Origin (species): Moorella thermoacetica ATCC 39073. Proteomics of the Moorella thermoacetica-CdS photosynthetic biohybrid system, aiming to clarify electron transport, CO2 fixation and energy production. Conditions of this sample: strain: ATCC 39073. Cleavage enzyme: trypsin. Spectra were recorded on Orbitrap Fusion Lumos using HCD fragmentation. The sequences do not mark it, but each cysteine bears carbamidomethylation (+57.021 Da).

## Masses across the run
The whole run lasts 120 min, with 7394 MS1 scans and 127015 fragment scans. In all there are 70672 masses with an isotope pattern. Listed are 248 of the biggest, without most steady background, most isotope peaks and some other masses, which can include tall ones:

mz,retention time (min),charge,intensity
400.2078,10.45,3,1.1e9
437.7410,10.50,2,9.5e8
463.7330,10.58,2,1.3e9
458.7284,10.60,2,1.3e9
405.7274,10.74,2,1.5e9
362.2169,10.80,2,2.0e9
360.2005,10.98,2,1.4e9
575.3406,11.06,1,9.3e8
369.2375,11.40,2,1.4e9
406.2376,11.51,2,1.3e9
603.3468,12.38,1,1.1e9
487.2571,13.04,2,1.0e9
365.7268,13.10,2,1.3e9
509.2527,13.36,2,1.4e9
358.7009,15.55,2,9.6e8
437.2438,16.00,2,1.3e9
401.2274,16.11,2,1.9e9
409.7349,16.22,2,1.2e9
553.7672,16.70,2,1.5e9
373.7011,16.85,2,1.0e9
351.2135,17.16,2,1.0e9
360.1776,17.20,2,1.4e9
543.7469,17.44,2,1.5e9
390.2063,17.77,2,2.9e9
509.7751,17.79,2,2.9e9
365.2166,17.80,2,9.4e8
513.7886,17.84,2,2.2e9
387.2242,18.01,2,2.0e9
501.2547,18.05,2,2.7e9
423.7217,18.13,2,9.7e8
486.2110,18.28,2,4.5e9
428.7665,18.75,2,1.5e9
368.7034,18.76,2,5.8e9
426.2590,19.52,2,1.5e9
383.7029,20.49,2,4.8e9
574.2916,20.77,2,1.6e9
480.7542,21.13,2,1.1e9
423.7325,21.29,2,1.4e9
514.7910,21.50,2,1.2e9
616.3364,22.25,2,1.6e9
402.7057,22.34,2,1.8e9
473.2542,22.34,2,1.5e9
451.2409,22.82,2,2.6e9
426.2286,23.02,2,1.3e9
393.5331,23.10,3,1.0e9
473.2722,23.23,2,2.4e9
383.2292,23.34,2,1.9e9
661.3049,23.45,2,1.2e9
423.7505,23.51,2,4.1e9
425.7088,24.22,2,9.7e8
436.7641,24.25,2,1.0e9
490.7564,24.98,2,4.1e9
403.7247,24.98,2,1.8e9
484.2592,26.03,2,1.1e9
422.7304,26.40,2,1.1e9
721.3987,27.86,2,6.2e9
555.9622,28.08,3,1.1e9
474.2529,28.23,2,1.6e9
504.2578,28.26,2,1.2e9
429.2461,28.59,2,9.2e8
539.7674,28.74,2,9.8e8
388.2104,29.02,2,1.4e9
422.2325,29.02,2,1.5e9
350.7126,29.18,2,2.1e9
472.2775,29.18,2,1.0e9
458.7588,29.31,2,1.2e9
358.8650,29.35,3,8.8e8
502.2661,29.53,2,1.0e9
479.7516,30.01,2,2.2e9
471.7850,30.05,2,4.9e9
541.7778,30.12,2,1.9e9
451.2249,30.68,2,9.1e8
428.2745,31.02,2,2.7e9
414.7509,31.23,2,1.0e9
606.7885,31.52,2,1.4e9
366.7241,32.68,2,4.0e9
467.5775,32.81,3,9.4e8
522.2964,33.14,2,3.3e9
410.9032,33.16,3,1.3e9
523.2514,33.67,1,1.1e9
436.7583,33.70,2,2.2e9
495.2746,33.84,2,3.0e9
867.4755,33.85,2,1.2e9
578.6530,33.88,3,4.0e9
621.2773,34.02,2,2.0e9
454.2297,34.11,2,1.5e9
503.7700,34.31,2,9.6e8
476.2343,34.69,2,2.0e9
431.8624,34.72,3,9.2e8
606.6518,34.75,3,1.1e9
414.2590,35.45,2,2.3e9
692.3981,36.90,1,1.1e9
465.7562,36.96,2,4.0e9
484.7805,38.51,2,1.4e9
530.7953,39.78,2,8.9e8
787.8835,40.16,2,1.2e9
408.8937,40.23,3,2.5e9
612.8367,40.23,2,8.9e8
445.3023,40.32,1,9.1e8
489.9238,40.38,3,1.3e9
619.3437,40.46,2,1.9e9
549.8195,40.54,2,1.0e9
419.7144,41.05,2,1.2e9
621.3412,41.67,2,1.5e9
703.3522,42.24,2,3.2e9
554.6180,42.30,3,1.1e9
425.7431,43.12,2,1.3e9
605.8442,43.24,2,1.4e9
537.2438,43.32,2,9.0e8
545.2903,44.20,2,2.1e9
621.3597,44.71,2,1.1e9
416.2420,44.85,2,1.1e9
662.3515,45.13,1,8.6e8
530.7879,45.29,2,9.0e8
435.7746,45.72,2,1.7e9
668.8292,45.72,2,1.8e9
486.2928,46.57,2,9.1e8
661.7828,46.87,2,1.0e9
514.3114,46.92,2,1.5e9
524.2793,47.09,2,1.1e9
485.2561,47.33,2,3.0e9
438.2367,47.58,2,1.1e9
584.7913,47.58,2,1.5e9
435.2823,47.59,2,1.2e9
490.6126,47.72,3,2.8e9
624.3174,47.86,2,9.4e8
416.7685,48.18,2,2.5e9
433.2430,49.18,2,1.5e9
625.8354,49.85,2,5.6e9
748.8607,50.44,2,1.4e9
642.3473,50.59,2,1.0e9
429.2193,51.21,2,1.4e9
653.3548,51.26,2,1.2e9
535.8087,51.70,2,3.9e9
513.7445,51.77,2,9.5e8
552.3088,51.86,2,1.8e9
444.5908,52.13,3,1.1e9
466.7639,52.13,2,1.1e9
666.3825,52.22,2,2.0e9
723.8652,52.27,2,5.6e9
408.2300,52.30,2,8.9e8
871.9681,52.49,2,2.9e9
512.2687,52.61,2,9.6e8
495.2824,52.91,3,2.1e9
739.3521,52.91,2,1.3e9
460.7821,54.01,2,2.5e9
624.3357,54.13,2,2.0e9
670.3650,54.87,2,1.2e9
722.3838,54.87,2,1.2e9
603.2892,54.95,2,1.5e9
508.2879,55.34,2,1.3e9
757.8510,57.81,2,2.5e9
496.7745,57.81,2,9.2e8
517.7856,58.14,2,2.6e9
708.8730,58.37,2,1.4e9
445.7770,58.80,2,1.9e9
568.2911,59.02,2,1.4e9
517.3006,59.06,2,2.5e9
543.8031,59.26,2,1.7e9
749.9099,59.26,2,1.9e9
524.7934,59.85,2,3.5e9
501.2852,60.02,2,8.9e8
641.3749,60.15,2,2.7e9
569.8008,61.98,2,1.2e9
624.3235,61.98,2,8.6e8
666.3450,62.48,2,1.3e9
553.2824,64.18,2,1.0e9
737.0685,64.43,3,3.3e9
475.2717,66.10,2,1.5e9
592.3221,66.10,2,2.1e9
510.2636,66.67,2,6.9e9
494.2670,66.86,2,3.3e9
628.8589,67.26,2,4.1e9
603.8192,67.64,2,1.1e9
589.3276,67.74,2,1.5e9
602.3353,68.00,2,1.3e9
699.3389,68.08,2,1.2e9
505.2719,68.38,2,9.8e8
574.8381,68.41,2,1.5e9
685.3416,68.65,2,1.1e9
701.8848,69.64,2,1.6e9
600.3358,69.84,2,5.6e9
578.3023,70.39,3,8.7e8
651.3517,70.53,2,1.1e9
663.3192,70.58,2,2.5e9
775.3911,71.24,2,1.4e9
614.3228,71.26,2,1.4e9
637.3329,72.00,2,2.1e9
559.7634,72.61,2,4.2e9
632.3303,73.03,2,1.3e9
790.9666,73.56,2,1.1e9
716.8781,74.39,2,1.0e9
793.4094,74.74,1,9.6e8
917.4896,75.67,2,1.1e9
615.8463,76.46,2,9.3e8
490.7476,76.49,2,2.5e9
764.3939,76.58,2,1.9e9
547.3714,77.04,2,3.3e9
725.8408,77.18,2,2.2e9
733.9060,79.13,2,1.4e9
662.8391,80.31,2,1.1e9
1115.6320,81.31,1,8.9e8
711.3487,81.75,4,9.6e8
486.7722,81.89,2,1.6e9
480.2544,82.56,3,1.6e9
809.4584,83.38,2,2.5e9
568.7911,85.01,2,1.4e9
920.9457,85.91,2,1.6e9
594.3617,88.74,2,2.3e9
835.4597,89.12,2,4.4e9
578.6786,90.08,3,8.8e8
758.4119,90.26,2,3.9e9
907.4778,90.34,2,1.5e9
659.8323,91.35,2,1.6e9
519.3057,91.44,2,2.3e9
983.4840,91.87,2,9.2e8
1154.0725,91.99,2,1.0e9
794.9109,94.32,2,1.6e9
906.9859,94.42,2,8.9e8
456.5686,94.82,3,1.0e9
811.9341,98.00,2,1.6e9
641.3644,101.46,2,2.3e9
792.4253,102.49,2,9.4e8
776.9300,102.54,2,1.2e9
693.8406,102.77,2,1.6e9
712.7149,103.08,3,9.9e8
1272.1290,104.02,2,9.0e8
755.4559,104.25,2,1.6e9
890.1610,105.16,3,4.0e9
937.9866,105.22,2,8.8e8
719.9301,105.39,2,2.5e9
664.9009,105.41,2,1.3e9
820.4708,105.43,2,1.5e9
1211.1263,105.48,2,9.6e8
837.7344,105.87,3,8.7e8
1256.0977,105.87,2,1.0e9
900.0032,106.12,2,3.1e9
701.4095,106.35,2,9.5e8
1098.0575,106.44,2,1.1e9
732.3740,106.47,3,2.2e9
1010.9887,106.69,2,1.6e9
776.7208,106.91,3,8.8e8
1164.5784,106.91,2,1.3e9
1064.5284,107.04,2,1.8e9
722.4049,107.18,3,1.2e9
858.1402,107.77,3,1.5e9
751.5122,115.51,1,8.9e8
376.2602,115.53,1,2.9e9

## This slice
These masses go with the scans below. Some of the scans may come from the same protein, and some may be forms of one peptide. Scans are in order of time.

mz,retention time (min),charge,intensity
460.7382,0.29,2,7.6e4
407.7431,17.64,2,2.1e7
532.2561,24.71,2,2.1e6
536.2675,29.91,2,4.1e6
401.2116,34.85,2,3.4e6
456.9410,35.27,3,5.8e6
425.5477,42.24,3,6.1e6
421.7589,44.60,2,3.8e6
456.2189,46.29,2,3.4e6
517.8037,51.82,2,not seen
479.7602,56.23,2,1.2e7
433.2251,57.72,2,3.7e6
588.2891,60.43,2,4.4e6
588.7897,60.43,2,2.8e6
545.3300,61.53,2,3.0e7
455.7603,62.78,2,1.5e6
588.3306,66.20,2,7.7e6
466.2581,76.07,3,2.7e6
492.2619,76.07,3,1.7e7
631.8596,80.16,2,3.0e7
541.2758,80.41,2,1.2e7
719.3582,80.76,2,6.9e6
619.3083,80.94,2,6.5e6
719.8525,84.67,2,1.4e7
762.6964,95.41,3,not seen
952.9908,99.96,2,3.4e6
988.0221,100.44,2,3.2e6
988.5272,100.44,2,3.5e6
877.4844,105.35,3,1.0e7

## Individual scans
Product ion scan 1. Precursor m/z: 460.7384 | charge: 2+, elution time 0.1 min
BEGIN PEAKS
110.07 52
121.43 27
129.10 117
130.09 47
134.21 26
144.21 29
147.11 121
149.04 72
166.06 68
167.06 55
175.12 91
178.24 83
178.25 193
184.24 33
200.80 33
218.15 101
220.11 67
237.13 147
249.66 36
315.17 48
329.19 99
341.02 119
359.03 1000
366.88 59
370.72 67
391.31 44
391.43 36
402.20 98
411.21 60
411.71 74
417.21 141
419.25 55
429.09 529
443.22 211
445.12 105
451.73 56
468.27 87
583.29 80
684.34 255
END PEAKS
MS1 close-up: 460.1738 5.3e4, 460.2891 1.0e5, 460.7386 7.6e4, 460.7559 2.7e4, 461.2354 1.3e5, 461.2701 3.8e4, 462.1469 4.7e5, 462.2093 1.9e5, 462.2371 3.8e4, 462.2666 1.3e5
Explained peaks: 175.12: y1 | 468.27: y4 | 583.29: y5 | 684.34: y6 | 411.21: y7(2+) | 237.13: b2 | 402.20: y7-H2O(2+) | 451.73: parent-H2O(2+) | 110.07: H immonium
Candidates, best first: {"VHTDVGHR": "almost certain"}
From: GTP diphosphokinase (Moth_1680, Q2RHV7)

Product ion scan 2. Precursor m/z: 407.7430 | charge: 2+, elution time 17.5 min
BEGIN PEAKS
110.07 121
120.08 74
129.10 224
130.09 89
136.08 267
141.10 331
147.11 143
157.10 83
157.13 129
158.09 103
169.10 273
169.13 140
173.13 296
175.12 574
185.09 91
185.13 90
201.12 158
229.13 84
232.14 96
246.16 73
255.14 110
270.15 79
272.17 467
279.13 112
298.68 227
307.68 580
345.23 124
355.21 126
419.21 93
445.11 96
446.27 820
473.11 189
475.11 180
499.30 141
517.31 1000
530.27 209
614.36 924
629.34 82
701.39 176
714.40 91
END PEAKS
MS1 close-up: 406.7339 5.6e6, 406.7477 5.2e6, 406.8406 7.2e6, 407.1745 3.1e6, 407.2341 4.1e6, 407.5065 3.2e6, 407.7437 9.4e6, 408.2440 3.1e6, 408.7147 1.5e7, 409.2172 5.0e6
Explained peaks: 175.12: y1 | 246.16: y2 | 345.23: y3 | 446.27: y4 | 517.31: y5 | 614.36: y6 | 307.68: y6(2+) | 701.39: y7 | 201.12: b2 | 158.09: y1-NH3 | 229.13: y2-NH3 | 499.30: y5-H2O | 298.68: y6-H2O(2+) | 173.13: a2 | 141.10: PA-CO internal | 157.10: SP-CO internal | 169.10: PA internal | 185.09: SP internal | 270.15: PAT internal
Candidates, best first: {"LSPATVAR": "almost certain"}
From: Probable glycine dehydrogenase (decarboxylating) subunit 1 (gcvPA, Q2RH48)

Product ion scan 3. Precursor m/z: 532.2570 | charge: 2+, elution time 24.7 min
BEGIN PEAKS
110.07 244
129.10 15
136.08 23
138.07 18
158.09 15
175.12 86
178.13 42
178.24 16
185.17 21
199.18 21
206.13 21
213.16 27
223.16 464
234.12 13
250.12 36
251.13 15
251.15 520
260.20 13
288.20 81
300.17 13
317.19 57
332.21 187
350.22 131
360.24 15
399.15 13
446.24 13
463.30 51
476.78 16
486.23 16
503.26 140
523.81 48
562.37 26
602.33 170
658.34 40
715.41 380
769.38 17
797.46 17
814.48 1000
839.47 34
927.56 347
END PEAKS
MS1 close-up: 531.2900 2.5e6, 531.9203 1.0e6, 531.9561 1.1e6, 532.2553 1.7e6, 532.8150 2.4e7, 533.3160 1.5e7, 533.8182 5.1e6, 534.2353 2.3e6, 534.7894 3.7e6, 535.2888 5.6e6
Explained peaks: 260.20: y2 | 658.34: y6 | 129.10: y1-H2O | 769.38: y7-NH3 | 250.12: a2 | 136.08: Y immonium
Candidates, best first: {"NYQPDADLK": "highly likely"}
From: GTP diphosphokinase (Moth_1680, Q2RHV7)
Probably co-isolated: HLVLVGEAAR (2+), giving 175.12: y1 | 251.15: b2 | 317.19: y3 | 350.22: b3 | 463.30: b4 | 503.26: y5 | 562.37: b5 | 602.33: y6 | 715.41: y7 | 814.48: y8 | 927.56: y9

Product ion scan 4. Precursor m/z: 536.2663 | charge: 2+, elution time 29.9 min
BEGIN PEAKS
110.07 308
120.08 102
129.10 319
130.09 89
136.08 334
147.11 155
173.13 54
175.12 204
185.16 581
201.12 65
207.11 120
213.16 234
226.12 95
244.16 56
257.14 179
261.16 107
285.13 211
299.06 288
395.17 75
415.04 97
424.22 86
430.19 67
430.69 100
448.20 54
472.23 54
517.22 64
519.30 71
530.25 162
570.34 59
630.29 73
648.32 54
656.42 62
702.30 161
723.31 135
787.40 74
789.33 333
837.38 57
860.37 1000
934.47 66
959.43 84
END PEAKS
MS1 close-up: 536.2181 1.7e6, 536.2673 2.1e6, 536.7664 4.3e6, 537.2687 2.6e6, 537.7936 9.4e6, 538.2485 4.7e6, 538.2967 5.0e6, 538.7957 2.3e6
Explained peaks: 147.11: y1 | 261.16: y2 | 424.22: y3 | 787.40: y6 | 934.47: y7 | 285.13: b2 | 448.20: b3 | 648.32: b5 | 129.10: y1-H2O | 130.09: y1-NH3 | 430.19: b3-H2O | 517.22: b4-H2O | 257.14: a2 | 110.07: H immonium | 120.08: F immonium | 136.08: Y immonium
Candidates, best first: {"HFYSIYNK": "almost certain"}
From: GTP diphosphokinase (Moth_1680, Q2RHV7)

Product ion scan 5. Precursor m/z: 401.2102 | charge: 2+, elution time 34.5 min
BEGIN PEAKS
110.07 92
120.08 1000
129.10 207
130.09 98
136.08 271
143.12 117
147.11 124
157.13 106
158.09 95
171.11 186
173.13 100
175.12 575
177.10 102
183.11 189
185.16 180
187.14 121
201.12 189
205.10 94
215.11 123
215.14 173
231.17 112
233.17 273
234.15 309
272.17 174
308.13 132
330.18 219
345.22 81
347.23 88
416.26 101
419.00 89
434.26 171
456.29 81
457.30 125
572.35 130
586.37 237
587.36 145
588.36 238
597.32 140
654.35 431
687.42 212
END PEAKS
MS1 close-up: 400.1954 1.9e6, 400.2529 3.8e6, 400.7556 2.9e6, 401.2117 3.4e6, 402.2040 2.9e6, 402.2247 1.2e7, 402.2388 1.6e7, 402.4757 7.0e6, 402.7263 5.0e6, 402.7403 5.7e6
Explained peaks: 147.11: y1 | 234.15: y2 | 347.23: y3 | 434.26: y4 | 597.32: y5 | 654.35: y6 | 205.10: b2 | 129.10: y1-H2O | 130.09: y1-NH3 | 177.10: a2 | 308.13: GYS internal | 120.08: F immonium | 136.08: Y immonium
Candidates, best first: {"FGYSISK": "almost certain"}
From: Ribonuclease P protein component (Moth_2523, Q2RFI4)

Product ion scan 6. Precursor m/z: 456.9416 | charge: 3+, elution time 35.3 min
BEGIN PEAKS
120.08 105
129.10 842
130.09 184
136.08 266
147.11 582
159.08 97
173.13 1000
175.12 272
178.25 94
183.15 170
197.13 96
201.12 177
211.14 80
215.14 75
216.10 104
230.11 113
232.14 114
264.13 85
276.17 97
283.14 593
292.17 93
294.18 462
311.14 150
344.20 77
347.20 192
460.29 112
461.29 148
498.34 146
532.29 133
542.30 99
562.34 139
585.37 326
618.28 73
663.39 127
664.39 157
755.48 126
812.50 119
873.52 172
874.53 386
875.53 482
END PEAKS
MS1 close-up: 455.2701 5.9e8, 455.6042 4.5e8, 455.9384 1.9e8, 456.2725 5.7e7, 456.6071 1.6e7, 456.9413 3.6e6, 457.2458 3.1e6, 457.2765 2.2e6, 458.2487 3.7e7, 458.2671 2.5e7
Explained peaks: none
Candidates, best first: no peptide assigned

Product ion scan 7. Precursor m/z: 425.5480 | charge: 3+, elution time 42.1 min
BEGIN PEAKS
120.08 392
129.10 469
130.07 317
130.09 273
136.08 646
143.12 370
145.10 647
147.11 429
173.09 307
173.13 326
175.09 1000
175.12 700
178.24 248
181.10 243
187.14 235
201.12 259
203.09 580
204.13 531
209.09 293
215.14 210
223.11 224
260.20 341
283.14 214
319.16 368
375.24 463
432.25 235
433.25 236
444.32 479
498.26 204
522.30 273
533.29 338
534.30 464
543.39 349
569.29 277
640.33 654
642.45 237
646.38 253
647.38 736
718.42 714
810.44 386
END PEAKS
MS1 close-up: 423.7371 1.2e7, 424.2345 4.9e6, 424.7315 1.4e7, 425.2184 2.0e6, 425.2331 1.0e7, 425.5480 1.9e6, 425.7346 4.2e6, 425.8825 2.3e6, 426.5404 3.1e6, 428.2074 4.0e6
Explained peaks: 175.12: y1 | 498.26: y3 | 569.29: y4 | 640.33: y5 | 810.44: y7 | 173.09: b2 | 145.10: a2 | 136.08: Y immonium
Candidates, best first: {"TAEYGIAAHWR": "almost certain"}
From: GTP diphosphokinase (Moth_1680, Q2RHV7)
Probably co-isolated: MALTLDGK (2+), giving 147.11: y1 | 203.09: b2 | 204.13: y2 | 319.16: y3 | 432.25: y4 | 533.29: y5 | 646.38: y6

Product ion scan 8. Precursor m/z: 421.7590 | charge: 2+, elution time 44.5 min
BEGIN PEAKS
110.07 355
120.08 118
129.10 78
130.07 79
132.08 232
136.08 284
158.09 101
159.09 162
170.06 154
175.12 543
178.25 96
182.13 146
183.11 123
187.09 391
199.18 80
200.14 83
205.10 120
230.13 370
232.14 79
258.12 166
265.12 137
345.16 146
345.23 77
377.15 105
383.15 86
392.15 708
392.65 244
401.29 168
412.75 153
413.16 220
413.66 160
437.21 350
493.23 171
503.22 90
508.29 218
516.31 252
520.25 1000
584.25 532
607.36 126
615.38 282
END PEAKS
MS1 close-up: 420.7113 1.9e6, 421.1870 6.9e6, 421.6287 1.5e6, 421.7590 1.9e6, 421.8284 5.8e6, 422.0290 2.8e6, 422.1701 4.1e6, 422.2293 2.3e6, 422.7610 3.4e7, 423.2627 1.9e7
Explained peaks: 175.12: y1 | 401.29: y3 | 516.31: y4 | 615.38: y5 | 158.09: y1-NH3 | 200.14: a2 | 412.75: parent-H2O(2+)
Candidates, best first: {"QVVDILR": "almost certain"}
From: GTP diphosphokinase (Moth_1680, Q2RHV7)

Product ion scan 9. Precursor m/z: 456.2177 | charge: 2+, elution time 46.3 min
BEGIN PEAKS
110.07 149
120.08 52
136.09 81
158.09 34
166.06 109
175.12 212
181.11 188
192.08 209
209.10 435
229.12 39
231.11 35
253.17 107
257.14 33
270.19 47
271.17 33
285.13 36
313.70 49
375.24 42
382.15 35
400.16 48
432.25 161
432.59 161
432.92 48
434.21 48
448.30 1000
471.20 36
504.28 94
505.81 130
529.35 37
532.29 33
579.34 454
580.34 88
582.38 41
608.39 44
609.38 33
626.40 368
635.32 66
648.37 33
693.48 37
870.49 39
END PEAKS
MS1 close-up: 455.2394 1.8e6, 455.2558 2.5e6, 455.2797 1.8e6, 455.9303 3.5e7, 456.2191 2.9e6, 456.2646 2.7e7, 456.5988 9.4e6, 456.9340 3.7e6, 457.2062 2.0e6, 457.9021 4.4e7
Explained peaks: 175.12: y1 | 375.24: y3 | 504.28: y4 | 635.32: y5 | 158.09: y1-NH3 | 270.19: y2-H2O | 271.17: y2-NH3 | 120.08: F immonium
Candidates, best first: {"EFMESLR": "highly likely"}
From: GTP diphosphokinase (Moth_1680, Q2RHV7)

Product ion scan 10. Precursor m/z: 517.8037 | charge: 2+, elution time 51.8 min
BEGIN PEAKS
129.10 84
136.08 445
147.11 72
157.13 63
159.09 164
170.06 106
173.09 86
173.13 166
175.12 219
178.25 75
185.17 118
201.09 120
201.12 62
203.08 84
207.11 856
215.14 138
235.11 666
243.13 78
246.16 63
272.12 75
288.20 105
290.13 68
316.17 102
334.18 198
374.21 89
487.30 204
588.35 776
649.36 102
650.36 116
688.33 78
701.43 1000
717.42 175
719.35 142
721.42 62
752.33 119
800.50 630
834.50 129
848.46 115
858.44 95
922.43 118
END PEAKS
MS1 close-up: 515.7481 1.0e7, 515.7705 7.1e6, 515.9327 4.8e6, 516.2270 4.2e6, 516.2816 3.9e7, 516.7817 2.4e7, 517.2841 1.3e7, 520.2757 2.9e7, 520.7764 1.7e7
Explained peaks: 175.12: y1 | 246.16: y2 | 374.21: y3 | 487.30: y4 | 588.35: y5 | 701.43: y6 | 800.50: y7 | 235.11: b2 | 334.18: b3 | 207.11: a2 | 215.14: LT internal | 136.08: Y immonium
Candidates, best first: {"AYVLTLQAR": "almost certain"}
From: Probable glycine dehydrogenase (decarboxylating) subunit 1 (gcvPA, Q2RH48)

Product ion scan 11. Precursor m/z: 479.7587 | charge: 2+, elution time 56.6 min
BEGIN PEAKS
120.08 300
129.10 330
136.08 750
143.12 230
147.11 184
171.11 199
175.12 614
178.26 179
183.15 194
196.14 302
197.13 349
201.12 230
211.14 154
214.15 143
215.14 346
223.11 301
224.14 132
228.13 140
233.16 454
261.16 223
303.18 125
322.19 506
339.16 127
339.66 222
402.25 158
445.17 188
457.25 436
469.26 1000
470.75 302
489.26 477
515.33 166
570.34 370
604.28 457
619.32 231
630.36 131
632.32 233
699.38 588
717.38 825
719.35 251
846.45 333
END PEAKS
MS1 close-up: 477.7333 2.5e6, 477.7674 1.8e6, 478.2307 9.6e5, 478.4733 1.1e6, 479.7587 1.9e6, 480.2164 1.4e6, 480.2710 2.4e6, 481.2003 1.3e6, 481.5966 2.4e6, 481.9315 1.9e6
Explained peaks: 175.12: y1 | 303.18: y2 | 489.26: y3 | 604.28: y4 | 717.38: y5 | 224.14: b2-H2O | 214.15: a2 | 470.75: parent-H2O(2+)
Candidates, best first: {"QLLDWQR": "almost certain"}
From: GTP diphosphokinase (Moth_1680, Q2RHV7)

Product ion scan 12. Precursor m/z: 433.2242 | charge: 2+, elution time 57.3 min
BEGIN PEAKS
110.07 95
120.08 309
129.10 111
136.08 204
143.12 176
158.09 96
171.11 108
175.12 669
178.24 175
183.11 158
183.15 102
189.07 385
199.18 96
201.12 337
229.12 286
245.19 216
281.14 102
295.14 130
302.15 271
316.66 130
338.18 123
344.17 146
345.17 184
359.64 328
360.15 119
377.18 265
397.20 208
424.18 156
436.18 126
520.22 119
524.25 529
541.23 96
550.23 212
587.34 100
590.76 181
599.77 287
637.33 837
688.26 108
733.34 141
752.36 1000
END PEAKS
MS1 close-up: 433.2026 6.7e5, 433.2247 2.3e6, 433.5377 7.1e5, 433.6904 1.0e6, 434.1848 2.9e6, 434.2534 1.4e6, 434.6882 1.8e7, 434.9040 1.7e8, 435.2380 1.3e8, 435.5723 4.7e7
Explained peaks: 175.12: y1 | 377.18: y3 | 524.25: y4 | 637.33: y5 | 752.36: y6 | 229.12: b2 | 158.09: y1-NH3 | 360.15: y3-NH3 | 201.12: a2 | 120.08: F immonium
Candidates, best first: {"IDLFSDR": "almost certain"}
From: GTP diphosphokinase (Moth_1680, Q2RHV7)

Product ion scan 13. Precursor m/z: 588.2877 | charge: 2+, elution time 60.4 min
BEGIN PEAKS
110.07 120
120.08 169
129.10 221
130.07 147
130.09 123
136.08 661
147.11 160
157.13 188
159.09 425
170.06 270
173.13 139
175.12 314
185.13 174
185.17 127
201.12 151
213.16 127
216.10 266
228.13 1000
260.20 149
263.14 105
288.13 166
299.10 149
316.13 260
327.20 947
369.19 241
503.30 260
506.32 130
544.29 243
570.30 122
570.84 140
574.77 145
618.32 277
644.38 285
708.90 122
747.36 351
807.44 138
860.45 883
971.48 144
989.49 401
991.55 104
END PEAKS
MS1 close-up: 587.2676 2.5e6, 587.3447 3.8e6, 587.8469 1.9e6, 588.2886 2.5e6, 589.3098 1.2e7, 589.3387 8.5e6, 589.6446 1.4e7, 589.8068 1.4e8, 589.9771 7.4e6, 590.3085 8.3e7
Explained peaks: 175.12: y1 | 503.30: y4 | 618.32: y5 | 747.36: y6 | 860.45: y7 | 989.49: y8 | 316.13: b2 | 971.48: y8-H2O | 288.13: a2 | 159.09: W immonium
Candidates, best first: {"WELEDQSLR": "almost certain"}
From: GTP diphosphokinase (Moth_1680, Q2RHV7)

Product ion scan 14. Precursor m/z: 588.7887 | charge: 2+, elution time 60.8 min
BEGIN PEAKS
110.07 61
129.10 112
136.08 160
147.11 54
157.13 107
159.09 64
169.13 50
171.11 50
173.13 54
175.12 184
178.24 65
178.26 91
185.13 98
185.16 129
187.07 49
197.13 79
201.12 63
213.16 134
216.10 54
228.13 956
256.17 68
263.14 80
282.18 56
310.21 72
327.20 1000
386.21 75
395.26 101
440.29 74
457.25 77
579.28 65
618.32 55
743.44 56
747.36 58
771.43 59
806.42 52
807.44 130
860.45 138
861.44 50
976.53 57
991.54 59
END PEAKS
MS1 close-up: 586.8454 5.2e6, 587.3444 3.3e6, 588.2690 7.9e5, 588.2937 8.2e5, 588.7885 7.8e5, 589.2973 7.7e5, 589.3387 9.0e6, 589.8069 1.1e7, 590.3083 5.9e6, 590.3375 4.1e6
Explained peaks: 175.12: y1 | 618.32: y5 | 747.36: y6 | 860.45: y7 | 579.28: parent-H2O(2+) | 159.09: W immonium
Candidates, best first: {"WELEDQSLR via the M+1 peak": "highly likely"}
From: GTP diphosphokinase (Moth_1680, Q2RHV7)

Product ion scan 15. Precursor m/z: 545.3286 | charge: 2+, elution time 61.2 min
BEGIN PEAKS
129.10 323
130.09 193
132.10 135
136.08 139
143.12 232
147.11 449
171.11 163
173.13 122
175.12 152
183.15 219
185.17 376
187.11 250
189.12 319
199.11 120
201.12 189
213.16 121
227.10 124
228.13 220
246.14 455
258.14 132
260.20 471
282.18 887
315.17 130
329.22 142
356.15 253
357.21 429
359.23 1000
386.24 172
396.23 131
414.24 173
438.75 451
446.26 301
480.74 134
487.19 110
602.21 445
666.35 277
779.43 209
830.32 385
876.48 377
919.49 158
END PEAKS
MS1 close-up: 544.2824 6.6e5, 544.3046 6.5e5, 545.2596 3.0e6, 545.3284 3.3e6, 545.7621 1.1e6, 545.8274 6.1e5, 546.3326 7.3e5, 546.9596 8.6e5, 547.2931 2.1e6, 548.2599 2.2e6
Explained peaks: 147.11: y1 | 260.20: y2 | 666.35: y5 | 779.43: y6 | 876.48: y7 | 438.75: y7(2+) | 213.16: b2 | 129.10: y1-H2O | 130.09: y1-NH3 | 185.17: a2 | 136.08: Y immonium
Candidates, best first: {"IVPLDYQLK via the M+1 peak": "highly likely"}
From: GTP diphosphokinase (Moth_1680, Q2RHV7)

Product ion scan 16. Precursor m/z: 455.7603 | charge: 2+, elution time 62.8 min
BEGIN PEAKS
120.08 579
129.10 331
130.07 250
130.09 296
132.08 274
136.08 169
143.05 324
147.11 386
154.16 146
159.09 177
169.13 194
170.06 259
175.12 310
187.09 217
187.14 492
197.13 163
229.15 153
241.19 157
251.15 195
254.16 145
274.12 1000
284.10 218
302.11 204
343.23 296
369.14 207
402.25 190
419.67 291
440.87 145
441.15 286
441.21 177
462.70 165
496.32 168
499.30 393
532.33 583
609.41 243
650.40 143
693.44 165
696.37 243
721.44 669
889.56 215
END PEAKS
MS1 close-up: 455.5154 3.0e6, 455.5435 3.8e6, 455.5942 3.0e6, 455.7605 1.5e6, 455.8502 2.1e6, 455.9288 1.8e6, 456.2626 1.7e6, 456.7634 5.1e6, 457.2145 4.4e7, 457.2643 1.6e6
Explained peaks: 147.11: y1 | 496.32: y4 | 609.41: y5 | 302.11: b2 | 129.10: y1-H2O | 130.09: y1-NH3 | 229.15: y2-NH3 | 284.10: b2-H2O | 274.12: a2 | 159.09: W immonium
Candidates, best first: {"DWLHIVK": "almost certain"}
From: GTP diphosphokinase (Moth_1680, Q2RHV7)

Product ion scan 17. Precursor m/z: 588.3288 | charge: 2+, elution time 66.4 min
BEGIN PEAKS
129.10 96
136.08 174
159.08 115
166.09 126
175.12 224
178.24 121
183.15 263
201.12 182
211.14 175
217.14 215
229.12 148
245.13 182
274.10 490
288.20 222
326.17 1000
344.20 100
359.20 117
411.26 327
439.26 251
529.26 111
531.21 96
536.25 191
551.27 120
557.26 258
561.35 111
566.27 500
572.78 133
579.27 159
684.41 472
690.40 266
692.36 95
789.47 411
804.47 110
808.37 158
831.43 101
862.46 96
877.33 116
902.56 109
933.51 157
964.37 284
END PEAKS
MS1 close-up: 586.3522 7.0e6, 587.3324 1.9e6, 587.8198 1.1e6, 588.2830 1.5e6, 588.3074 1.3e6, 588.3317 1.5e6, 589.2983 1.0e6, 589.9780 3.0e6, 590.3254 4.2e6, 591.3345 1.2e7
Explained peaks: 690.40: y6 | 789.47: y7 | 902.56: y8 | 159.08: b2 | 274.10: b3 | 129.10: y1-H2O
Candidates, best first: {"TGDIVEVLTTK": "almost certain"}
From: GTP diphosphokinase (Moth_1680, Q2RHV7)

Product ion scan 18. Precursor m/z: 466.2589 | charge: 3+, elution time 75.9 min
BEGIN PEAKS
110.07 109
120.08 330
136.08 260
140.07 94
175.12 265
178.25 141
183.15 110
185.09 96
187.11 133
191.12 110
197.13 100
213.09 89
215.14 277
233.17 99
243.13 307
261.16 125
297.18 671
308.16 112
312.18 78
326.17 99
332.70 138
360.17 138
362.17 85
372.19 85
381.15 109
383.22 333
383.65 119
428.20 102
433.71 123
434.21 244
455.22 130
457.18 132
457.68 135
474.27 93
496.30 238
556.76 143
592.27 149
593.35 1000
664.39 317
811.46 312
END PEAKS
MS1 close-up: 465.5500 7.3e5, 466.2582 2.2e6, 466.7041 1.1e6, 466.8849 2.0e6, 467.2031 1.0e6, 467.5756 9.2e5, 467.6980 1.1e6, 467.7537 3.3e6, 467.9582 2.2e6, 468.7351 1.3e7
Explained peaks: 175.12: y1 | 312.18: y2 | 383.22: y3 | 496.30: y4 | 593.35: y5 | 297.18: y5(2+) | 664.39: y6 | 332.70: y6(2+) | 811.46: y7 | 213.09: b2-H2O | 326.17: b3-H2O | 455.22: b4-H2O | 197.13: TL-H2O internal | 215.14: TL internal | 233.17: IF-CO internal | 243.13: LE internal | 261.16: IF internal | 110.07: H immonium | 120.08: F immonium
Candidates, best first: {"ETLEIFAPLAHR": "almost certain"}
From: GTP diphosphokinase (Moth_1680, Q2RHV7)

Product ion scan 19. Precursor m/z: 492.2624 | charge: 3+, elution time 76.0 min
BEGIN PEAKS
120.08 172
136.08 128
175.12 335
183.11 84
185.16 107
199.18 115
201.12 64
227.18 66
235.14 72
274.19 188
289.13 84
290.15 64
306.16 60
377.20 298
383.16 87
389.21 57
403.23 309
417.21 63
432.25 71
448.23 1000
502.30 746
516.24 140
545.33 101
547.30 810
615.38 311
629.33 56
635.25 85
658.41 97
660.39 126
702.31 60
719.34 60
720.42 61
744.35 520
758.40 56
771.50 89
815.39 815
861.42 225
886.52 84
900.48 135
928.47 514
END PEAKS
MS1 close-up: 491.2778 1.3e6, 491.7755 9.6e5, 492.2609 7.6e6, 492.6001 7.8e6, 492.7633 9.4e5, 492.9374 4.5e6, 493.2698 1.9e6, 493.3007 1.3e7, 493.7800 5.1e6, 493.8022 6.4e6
Explained peaks: 175.12: y1 | 306.16: y2 | 377.20: y3 | 448.23: y4 | 547.30: y5 | 660.39: y6 | 516.24: b4 | 629.33: b5 | 744.35: b6 | 815.39: b7 | 928.47: b8 | 289.13: y2-NH3 | 900.48: a8
Candidates, best first: {"TREEIDALVAAMR": "almost certain"}
From: Probable glycine dehydrogenase (decarboxylating) subunit 1 (gcvPA, Q2RH48)

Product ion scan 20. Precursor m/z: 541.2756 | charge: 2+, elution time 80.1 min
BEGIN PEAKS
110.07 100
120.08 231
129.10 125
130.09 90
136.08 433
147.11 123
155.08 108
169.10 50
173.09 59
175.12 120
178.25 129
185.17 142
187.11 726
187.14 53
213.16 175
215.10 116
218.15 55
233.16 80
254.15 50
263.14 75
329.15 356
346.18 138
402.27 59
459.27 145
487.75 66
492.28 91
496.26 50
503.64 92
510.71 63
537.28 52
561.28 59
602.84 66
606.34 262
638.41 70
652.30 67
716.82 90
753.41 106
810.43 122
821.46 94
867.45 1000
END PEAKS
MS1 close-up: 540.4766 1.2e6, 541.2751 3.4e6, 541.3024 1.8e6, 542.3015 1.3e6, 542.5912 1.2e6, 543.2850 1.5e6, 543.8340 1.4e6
Explained peaks: 175.12: y1 | 346.18: y3 | 459.27: y4 | 606.34: y5 | 753.41: y6 | 810.43: y7 | 867.45: y8 | 215.10: b2 | 329.15: b4 | 187.11: a2 | 120.08: F immonium
Candidates, best first: {"DVGGFFLGNR": "almost certain"}
From: SSS sodium solute transporter superfamily (Moth_2279, Q2RG73)

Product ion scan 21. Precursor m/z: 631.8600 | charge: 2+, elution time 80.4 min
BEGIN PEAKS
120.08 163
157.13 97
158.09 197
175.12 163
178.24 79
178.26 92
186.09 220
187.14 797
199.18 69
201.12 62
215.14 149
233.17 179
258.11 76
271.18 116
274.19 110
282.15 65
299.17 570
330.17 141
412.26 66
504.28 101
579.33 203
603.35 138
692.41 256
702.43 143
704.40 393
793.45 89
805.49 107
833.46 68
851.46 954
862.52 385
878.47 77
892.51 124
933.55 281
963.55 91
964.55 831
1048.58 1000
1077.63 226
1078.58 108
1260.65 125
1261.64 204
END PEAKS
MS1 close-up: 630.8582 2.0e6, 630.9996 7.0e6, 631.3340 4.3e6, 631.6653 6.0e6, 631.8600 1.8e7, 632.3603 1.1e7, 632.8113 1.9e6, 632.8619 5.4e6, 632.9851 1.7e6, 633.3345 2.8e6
Explained peaks: 175.12: y1 | 274.19: y2 | 504.28: y4 | 603.35: y5 | 704.40: y6 | 851.46: y7 | 964.55: y8 | 1077.63: y9 | 186.09: b2 | 299.17: b3 | 412.26: b4 | 833.46: y7-H2O | 282.15: b3-NH3 | 158.09: a2 | 271.18: a3 | 201.12: TV internal | 330.17: VTE internal | 120.08: F immonium
Candidates, best first: {"NALLFTVTEVR": "almost certain"}
From: Probable glycine dehydrogenase (decarboxylating) subunit 1 (gcvPA, Q2RH48)

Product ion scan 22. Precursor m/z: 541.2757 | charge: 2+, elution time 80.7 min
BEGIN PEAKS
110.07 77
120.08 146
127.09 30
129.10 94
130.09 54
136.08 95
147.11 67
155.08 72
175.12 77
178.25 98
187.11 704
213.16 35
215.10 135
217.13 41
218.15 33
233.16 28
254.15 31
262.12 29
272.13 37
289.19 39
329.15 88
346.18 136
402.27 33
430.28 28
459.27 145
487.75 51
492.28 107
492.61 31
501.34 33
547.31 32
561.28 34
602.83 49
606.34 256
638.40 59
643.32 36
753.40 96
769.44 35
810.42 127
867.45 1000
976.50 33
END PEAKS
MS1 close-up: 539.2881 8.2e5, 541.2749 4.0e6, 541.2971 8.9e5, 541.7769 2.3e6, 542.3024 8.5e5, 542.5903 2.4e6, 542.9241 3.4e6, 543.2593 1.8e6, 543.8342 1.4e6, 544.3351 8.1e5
The same precursor as scan 20. The peaks in common include that scan's b4, y1, y3, y4, y5, y6, y7 and y8.
Explained peaks: 175.12: y1 | 346.18: y3 | 459.27: y4 | 606.34: y5 | 753.40: y6 | 810.42: y7 | 867.45: y8 | 215.10: b2 | 272.13: b3 | 329.15: b4 | 187.11: a2 | 262.12: GGF internal | 120.08: F immonium
Candidates, best first: {"DVGGFFLGNR": "almost certain"}
From: SSS sodium solute transporter superfamily (Moth_2279, Q2RG73)

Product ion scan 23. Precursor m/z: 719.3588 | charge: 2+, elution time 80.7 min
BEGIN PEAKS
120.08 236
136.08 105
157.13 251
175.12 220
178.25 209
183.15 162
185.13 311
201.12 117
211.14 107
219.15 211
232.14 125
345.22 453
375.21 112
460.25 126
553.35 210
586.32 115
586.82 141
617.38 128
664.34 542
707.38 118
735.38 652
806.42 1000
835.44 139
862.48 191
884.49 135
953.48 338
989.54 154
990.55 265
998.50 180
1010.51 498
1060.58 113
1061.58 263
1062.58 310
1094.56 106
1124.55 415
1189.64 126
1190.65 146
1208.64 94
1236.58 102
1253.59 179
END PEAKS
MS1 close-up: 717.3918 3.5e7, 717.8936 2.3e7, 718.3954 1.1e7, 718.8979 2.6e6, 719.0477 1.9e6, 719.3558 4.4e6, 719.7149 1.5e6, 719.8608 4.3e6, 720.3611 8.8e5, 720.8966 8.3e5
Explained peaks: 175.12: y1 | 232.14: y2 | 345.22: y3 | 460.25: y4 | 664.34: y6 | 735.38: y7 | 806.42: y8 | 953.48: y9 | 1010.51: y10 | 1124.55: y11 | 1253.59: y12 | 185.13: b2 | 157.13: a2 | 120.08: F immonium
Candidates, best first: {"LAENGFAAGFDLGR": "almost certain"}
From: Probable glycine dehydrogenase (decarboxylating) subunit 1 (gcvPA, Q2RH48)

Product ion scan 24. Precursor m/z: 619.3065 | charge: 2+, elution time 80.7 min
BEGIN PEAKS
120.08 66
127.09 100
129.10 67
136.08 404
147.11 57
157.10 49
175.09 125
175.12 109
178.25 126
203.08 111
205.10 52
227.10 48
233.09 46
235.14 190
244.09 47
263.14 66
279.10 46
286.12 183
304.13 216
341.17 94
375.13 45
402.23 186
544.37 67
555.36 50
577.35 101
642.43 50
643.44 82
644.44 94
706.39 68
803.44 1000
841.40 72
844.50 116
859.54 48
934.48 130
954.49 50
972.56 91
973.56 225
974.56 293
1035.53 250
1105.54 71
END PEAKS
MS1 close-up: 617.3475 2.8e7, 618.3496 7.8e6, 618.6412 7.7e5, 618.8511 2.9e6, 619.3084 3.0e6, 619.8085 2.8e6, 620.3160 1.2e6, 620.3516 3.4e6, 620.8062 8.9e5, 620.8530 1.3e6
Explained peaks: 175.12: y1 | 577.35: y5 | 706.39: y6 | 803.44: y7 | 402.23: y7(2+) | 934.48: y8 | 1035.53: y9 | 203.08: b2 | 304.13: b3 | 286.12: b3-H2O | 175.09: a2 | 205.10: MT-CO internal | 227.10: PE internal | 233.09: MT internal | 120.08: F immonium
Candidates, best first: {"AMTMPEFLAAR": "almost certain"}
From: SSS sodium solute transporter superfamily (Moth_2279, Q2RG73)

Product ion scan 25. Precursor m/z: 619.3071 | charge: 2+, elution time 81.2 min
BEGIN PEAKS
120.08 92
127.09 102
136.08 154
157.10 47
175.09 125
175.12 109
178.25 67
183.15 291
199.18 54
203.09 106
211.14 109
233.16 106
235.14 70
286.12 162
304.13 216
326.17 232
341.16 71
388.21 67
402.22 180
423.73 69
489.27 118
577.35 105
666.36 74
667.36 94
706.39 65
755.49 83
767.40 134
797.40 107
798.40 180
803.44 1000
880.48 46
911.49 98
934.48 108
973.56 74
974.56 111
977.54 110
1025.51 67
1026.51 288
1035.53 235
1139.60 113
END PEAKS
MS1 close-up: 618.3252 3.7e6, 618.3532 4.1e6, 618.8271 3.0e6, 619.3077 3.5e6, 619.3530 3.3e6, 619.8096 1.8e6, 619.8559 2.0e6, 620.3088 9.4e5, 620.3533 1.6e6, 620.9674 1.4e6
Same precursor as scan 24 and at about the same time. The peaks in common include scan 24's b3, y1, y5, y6, y7, y7(2+), y8 and y9.
Explained peaks: 175.12: y1 | 577.35: y5 | 706.39: y6 | 803.44: y7 | 402.22: y7(2+) | 934.48: y8 | 1035.53: y9 | 203.09: b2 | 304.13: b3 | 286.12: b3-H2O | 175.09: a2 | 120.08: F immonium
Candidates, best first: {"AMTMPEFLAAR": "almost certain"}
From: SSS sodium solute transporter superfamily (Moth_2279, Q2RG73)

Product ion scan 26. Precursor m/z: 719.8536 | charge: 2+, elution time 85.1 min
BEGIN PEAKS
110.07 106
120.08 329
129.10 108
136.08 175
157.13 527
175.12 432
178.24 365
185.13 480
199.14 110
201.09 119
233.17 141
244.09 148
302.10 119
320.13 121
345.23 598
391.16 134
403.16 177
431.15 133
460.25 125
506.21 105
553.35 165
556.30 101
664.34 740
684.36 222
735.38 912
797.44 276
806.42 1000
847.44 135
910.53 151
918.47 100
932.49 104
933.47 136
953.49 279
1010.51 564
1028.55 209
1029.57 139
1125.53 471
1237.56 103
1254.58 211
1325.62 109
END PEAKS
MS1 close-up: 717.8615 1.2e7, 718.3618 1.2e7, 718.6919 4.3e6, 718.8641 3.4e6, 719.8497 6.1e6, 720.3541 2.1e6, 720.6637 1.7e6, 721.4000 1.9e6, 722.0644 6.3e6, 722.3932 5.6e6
Relative to scan 23, this peptide measures about 0.99 Da heavier. The peaks in common include that scan's y1, y3, y4, y6, y7, y8, y9 and y10. Moved by the same mass: that scan's y11 to 1125.53, y12 to 1254.58.
Explained peaks: 175.12: y1 | 345.23: y3 | 460.25: y4 | 664.34: y6 | 735.38: y7 | 806.42: y8 | 953.49: y9 | 1010.51: y10 | 1125.53: y11 | 1254.58: y12 | 1325.62: y13 | 185.13: b2 | 157.13: a2 | 201.09: AE internal | 302.10: EN[+0.9840]G internal | 320.13: N[+0.9840]GF internal | 391.16: N[+0.9840]GFA internal | 120.08: F immonium
Candidates, best first: {"LAEN[+0.9840]GFAAGFDLGR": "almost certain"}
From: Probable glycine dehydrogenase (decarboxylating) subunit 1 (gcvPA, Q2RH48)

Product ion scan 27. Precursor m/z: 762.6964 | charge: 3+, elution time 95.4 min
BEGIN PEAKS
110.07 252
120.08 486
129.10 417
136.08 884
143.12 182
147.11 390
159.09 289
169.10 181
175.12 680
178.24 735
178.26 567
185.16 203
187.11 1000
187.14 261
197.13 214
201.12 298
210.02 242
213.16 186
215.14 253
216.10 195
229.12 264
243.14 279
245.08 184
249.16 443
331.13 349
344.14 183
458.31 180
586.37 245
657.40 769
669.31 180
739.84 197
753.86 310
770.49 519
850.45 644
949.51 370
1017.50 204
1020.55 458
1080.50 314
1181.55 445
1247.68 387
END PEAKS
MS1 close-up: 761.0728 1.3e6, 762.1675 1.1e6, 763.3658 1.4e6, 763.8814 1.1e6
Explained peaks: none
Candidates, best first: no reliable match

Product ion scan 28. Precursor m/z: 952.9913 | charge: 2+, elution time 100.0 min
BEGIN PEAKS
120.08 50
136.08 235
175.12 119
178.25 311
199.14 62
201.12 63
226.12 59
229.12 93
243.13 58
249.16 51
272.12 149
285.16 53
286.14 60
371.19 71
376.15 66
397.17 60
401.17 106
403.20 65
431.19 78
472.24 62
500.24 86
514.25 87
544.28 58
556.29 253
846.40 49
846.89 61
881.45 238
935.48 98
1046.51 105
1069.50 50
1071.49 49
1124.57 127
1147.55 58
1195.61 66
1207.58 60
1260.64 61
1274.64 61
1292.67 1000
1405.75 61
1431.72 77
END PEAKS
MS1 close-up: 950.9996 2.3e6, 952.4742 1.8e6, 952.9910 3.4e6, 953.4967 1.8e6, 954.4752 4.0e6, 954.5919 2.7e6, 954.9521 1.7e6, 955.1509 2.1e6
Explained peaks: 175.12: y1 | 556.29: y4 | 881.45: y7 | 1124.57: y10 | 1195.61: y11 | 1292.67: y12 | 1405.75: y13 | 272.12: b3 | 371.19: b4 | 500.24: b5 | 1274.64: y12-H2O | 472.24: a5 | 199.14: VV internal | 201.12: VE-CO internal | 226.12: PAG internal | 229.12: VE internal | 243.13: EL internal | 120.08: F immonium | 136.08: Y immonium
Candidates, best first: {"GDVVELPAGSVPIDFAYR": "almost certain"}
From: GTP diphosphokinase (Moth_1680, Q2RHV7)

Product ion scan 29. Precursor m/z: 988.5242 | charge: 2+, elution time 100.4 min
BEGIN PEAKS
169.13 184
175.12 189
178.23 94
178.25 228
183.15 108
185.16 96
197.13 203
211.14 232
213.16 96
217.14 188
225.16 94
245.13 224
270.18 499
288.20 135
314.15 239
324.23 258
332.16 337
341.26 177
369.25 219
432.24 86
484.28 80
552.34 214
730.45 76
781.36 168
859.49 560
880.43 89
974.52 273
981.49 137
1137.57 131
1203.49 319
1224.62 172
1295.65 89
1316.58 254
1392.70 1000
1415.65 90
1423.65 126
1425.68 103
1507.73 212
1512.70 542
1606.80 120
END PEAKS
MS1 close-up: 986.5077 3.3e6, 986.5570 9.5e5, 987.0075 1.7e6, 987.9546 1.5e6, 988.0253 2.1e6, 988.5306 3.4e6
Explained peaks: 175.12: y1 | 288.20: y2 | 730.45: y6 | 859.49: y7 | 974.52: y8 | 1224.62: y10 | 1295.65: y11 | 1392.70: y12 | 1507.73: y13 | 1606.80: y14 | 270.18: b3 | 369.25: b4 | 341.26: a4 | 185.16: IV-CO internal | 213.16: IV internal
Candidates, best first: {"VGIVVDPASYDEVLTELR via the M+1 peak": "almost certain"}
From: Bifunctional purine biosynthesis protein PurH (purH, A0A1J5JJF6, Neomoorella thermoacetica)

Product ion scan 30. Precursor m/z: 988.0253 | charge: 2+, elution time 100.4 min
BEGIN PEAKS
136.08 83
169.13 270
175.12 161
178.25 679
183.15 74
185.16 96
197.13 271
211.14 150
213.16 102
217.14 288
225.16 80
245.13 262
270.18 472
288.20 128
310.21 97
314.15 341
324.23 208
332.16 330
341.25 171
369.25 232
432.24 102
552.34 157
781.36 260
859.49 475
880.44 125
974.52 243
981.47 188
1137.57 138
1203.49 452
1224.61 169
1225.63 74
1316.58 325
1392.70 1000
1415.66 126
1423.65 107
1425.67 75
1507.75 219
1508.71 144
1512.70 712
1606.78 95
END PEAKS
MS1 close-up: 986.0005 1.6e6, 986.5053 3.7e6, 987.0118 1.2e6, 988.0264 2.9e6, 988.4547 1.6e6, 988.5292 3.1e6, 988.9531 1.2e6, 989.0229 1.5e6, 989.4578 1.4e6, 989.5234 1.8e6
Explained peaks: 175.12: y1 | 288.20: y2 | 859.49: y7 | 974.52: y8 | 1137.57: y9 | 1224.61: y10 | 1392.70: y12 | 1507.75: y13 | 1606.78: y14 | 270.18: b3 | 369.25: b4 | 341.25: a4 | 136.08: Y immonium
Candidates, best first: {"VGIVVDPASYDEVLTELR": "almost certain"}
From: Bifunctional purine biosynthesis protein PurH (purH, A0A1J5JJF6, Neomoorella thermoacetica)

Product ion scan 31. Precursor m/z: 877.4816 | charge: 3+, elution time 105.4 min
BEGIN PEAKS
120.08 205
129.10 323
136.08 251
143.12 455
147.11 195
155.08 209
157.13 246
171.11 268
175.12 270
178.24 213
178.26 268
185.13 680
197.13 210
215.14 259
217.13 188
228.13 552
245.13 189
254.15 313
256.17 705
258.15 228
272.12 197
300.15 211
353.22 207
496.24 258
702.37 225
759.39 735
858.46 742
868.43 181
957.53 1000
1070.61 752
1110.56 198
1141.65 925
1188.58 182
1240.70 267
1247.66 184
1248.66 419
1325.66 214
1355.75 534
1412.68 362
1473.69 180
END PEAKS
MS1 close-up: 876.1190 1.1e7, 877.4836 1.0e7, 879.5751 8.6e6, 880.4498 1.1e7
Explained peaks: none
Candidates, best first: no confident match

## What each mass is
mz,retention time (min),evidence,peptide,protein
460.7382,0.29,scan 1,VHTDVGHR,GTP diphosphokinase (Q2RHV7)
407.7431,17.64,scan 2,LSPATVAR,gcvPA
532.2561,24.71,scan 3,NYQPDADLK,GTP diphosphokinase (Q2RHV7)
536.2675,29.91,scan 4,HFYSIYNK,GTP diphosphokinase (Q2RHV7)
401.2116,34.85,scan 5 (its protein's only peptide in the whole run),FGYSISK,Ribonuclease P protein component (Q2RFI4) (rests on one peptide)
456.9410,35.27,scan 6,unassigned,-
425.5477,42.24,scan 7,TAEYGIAAHWR,GTP diphosphokinase (Q2RHV7)
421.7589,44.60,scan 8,QVVDILR,GTP diphosphokinase (Q2RHV7)
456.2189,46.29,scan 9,EFMESLR,GTP diphosphokinase (Q2RHV7)
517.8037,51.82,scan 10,AYVLTLQAR,gcvPA
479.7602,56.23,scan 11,QLLDWQR,GTP diphosphokinase (Q2RHV7)
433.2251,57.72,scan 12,IDLFSDR,GTP diphosphokinase (Q2RHV7)
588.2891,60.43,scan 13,WELEDQSLR,GTP diphosphokinase (Q2RHV7)
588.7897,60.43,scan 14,WELEDQSLR via the M+1 peak,GTP diphosphokinase (Q2RHV7)
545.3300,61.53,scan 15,IVPLDYQLK via the M+1 peak,GTP diphosphokinase (Q2RHV7)
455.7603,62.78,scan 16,DWLHIVK,GTP diphosphokinase (Q2RHV7)
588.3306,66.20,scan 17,TGDIVEVLTTK,GTP diphosphokinase (Q2RHV7)
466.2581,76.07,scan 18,ETLEIFAPLAHR,GTP diphosphokinase (Q2RHV7)
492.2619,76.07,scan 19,TREEIDALVAAMR,gcvPA
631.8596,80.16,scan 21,NALLFTVTEVR,gcvPA
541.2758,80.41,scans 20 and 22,DVGGFFLGNR,SSS sodium solute transporter superfamily (Q2RG73)
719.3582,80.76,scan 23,LAENGFAAGFDLGR,gcvPA
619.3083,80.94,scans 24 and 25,AMTMPEFLAAR,SSS sodium solute transporter superfamily (Q2RG73)
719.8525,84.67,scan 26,LAEN[+0.9840]GFAAGFDLGR,gcvPA
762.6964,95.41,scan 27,unassigned,-
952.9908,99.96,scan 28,GDVVELPAGSVPIDFAYR,GTP diphosphokinase (Q2RHV7)
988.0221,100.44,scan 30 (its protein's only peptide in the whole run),VGIVVDPASYDEVLTELR,purH (rests on one peptide)
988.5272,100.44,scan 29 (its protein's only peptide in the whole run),VGIVVDPASYDEVLTELR via the M+1 peak,purH (rests on one peptide)
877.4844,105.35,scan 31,unassigned,-

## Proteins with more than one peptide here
- Scans 1, 3, 4, 7, 8, 9, 11, 12, 13, 14, 15, 16, 17, 18 and 28: 14 peptides of GTP diphosphokinase (Moth_1680, Q2RHV7). These scans cover residues 12-20, 160-171, 179-187, 214-220, 238-245, 329-339, 360-366, 373-386, 394-419, 429-448 and 455-461 of its 717 residues.
- Scans 2, 10, 19, 21, 23 and 26: 5 peptides of Probable glycine dehydrogenase (decarboxylating) subunit 1 (gcvPA, Q2RH48). These scans cover residues 302-310, 388-395, 397-410 and 417-440 of its 444 residues.
- Scans 20, 22, 24 and 25: 2 peptides of SSS sodium solute transporter superfamily (Moth_2279, Q2RG73). These scans cover residues 26-35 and 103-113 of its 504 residues.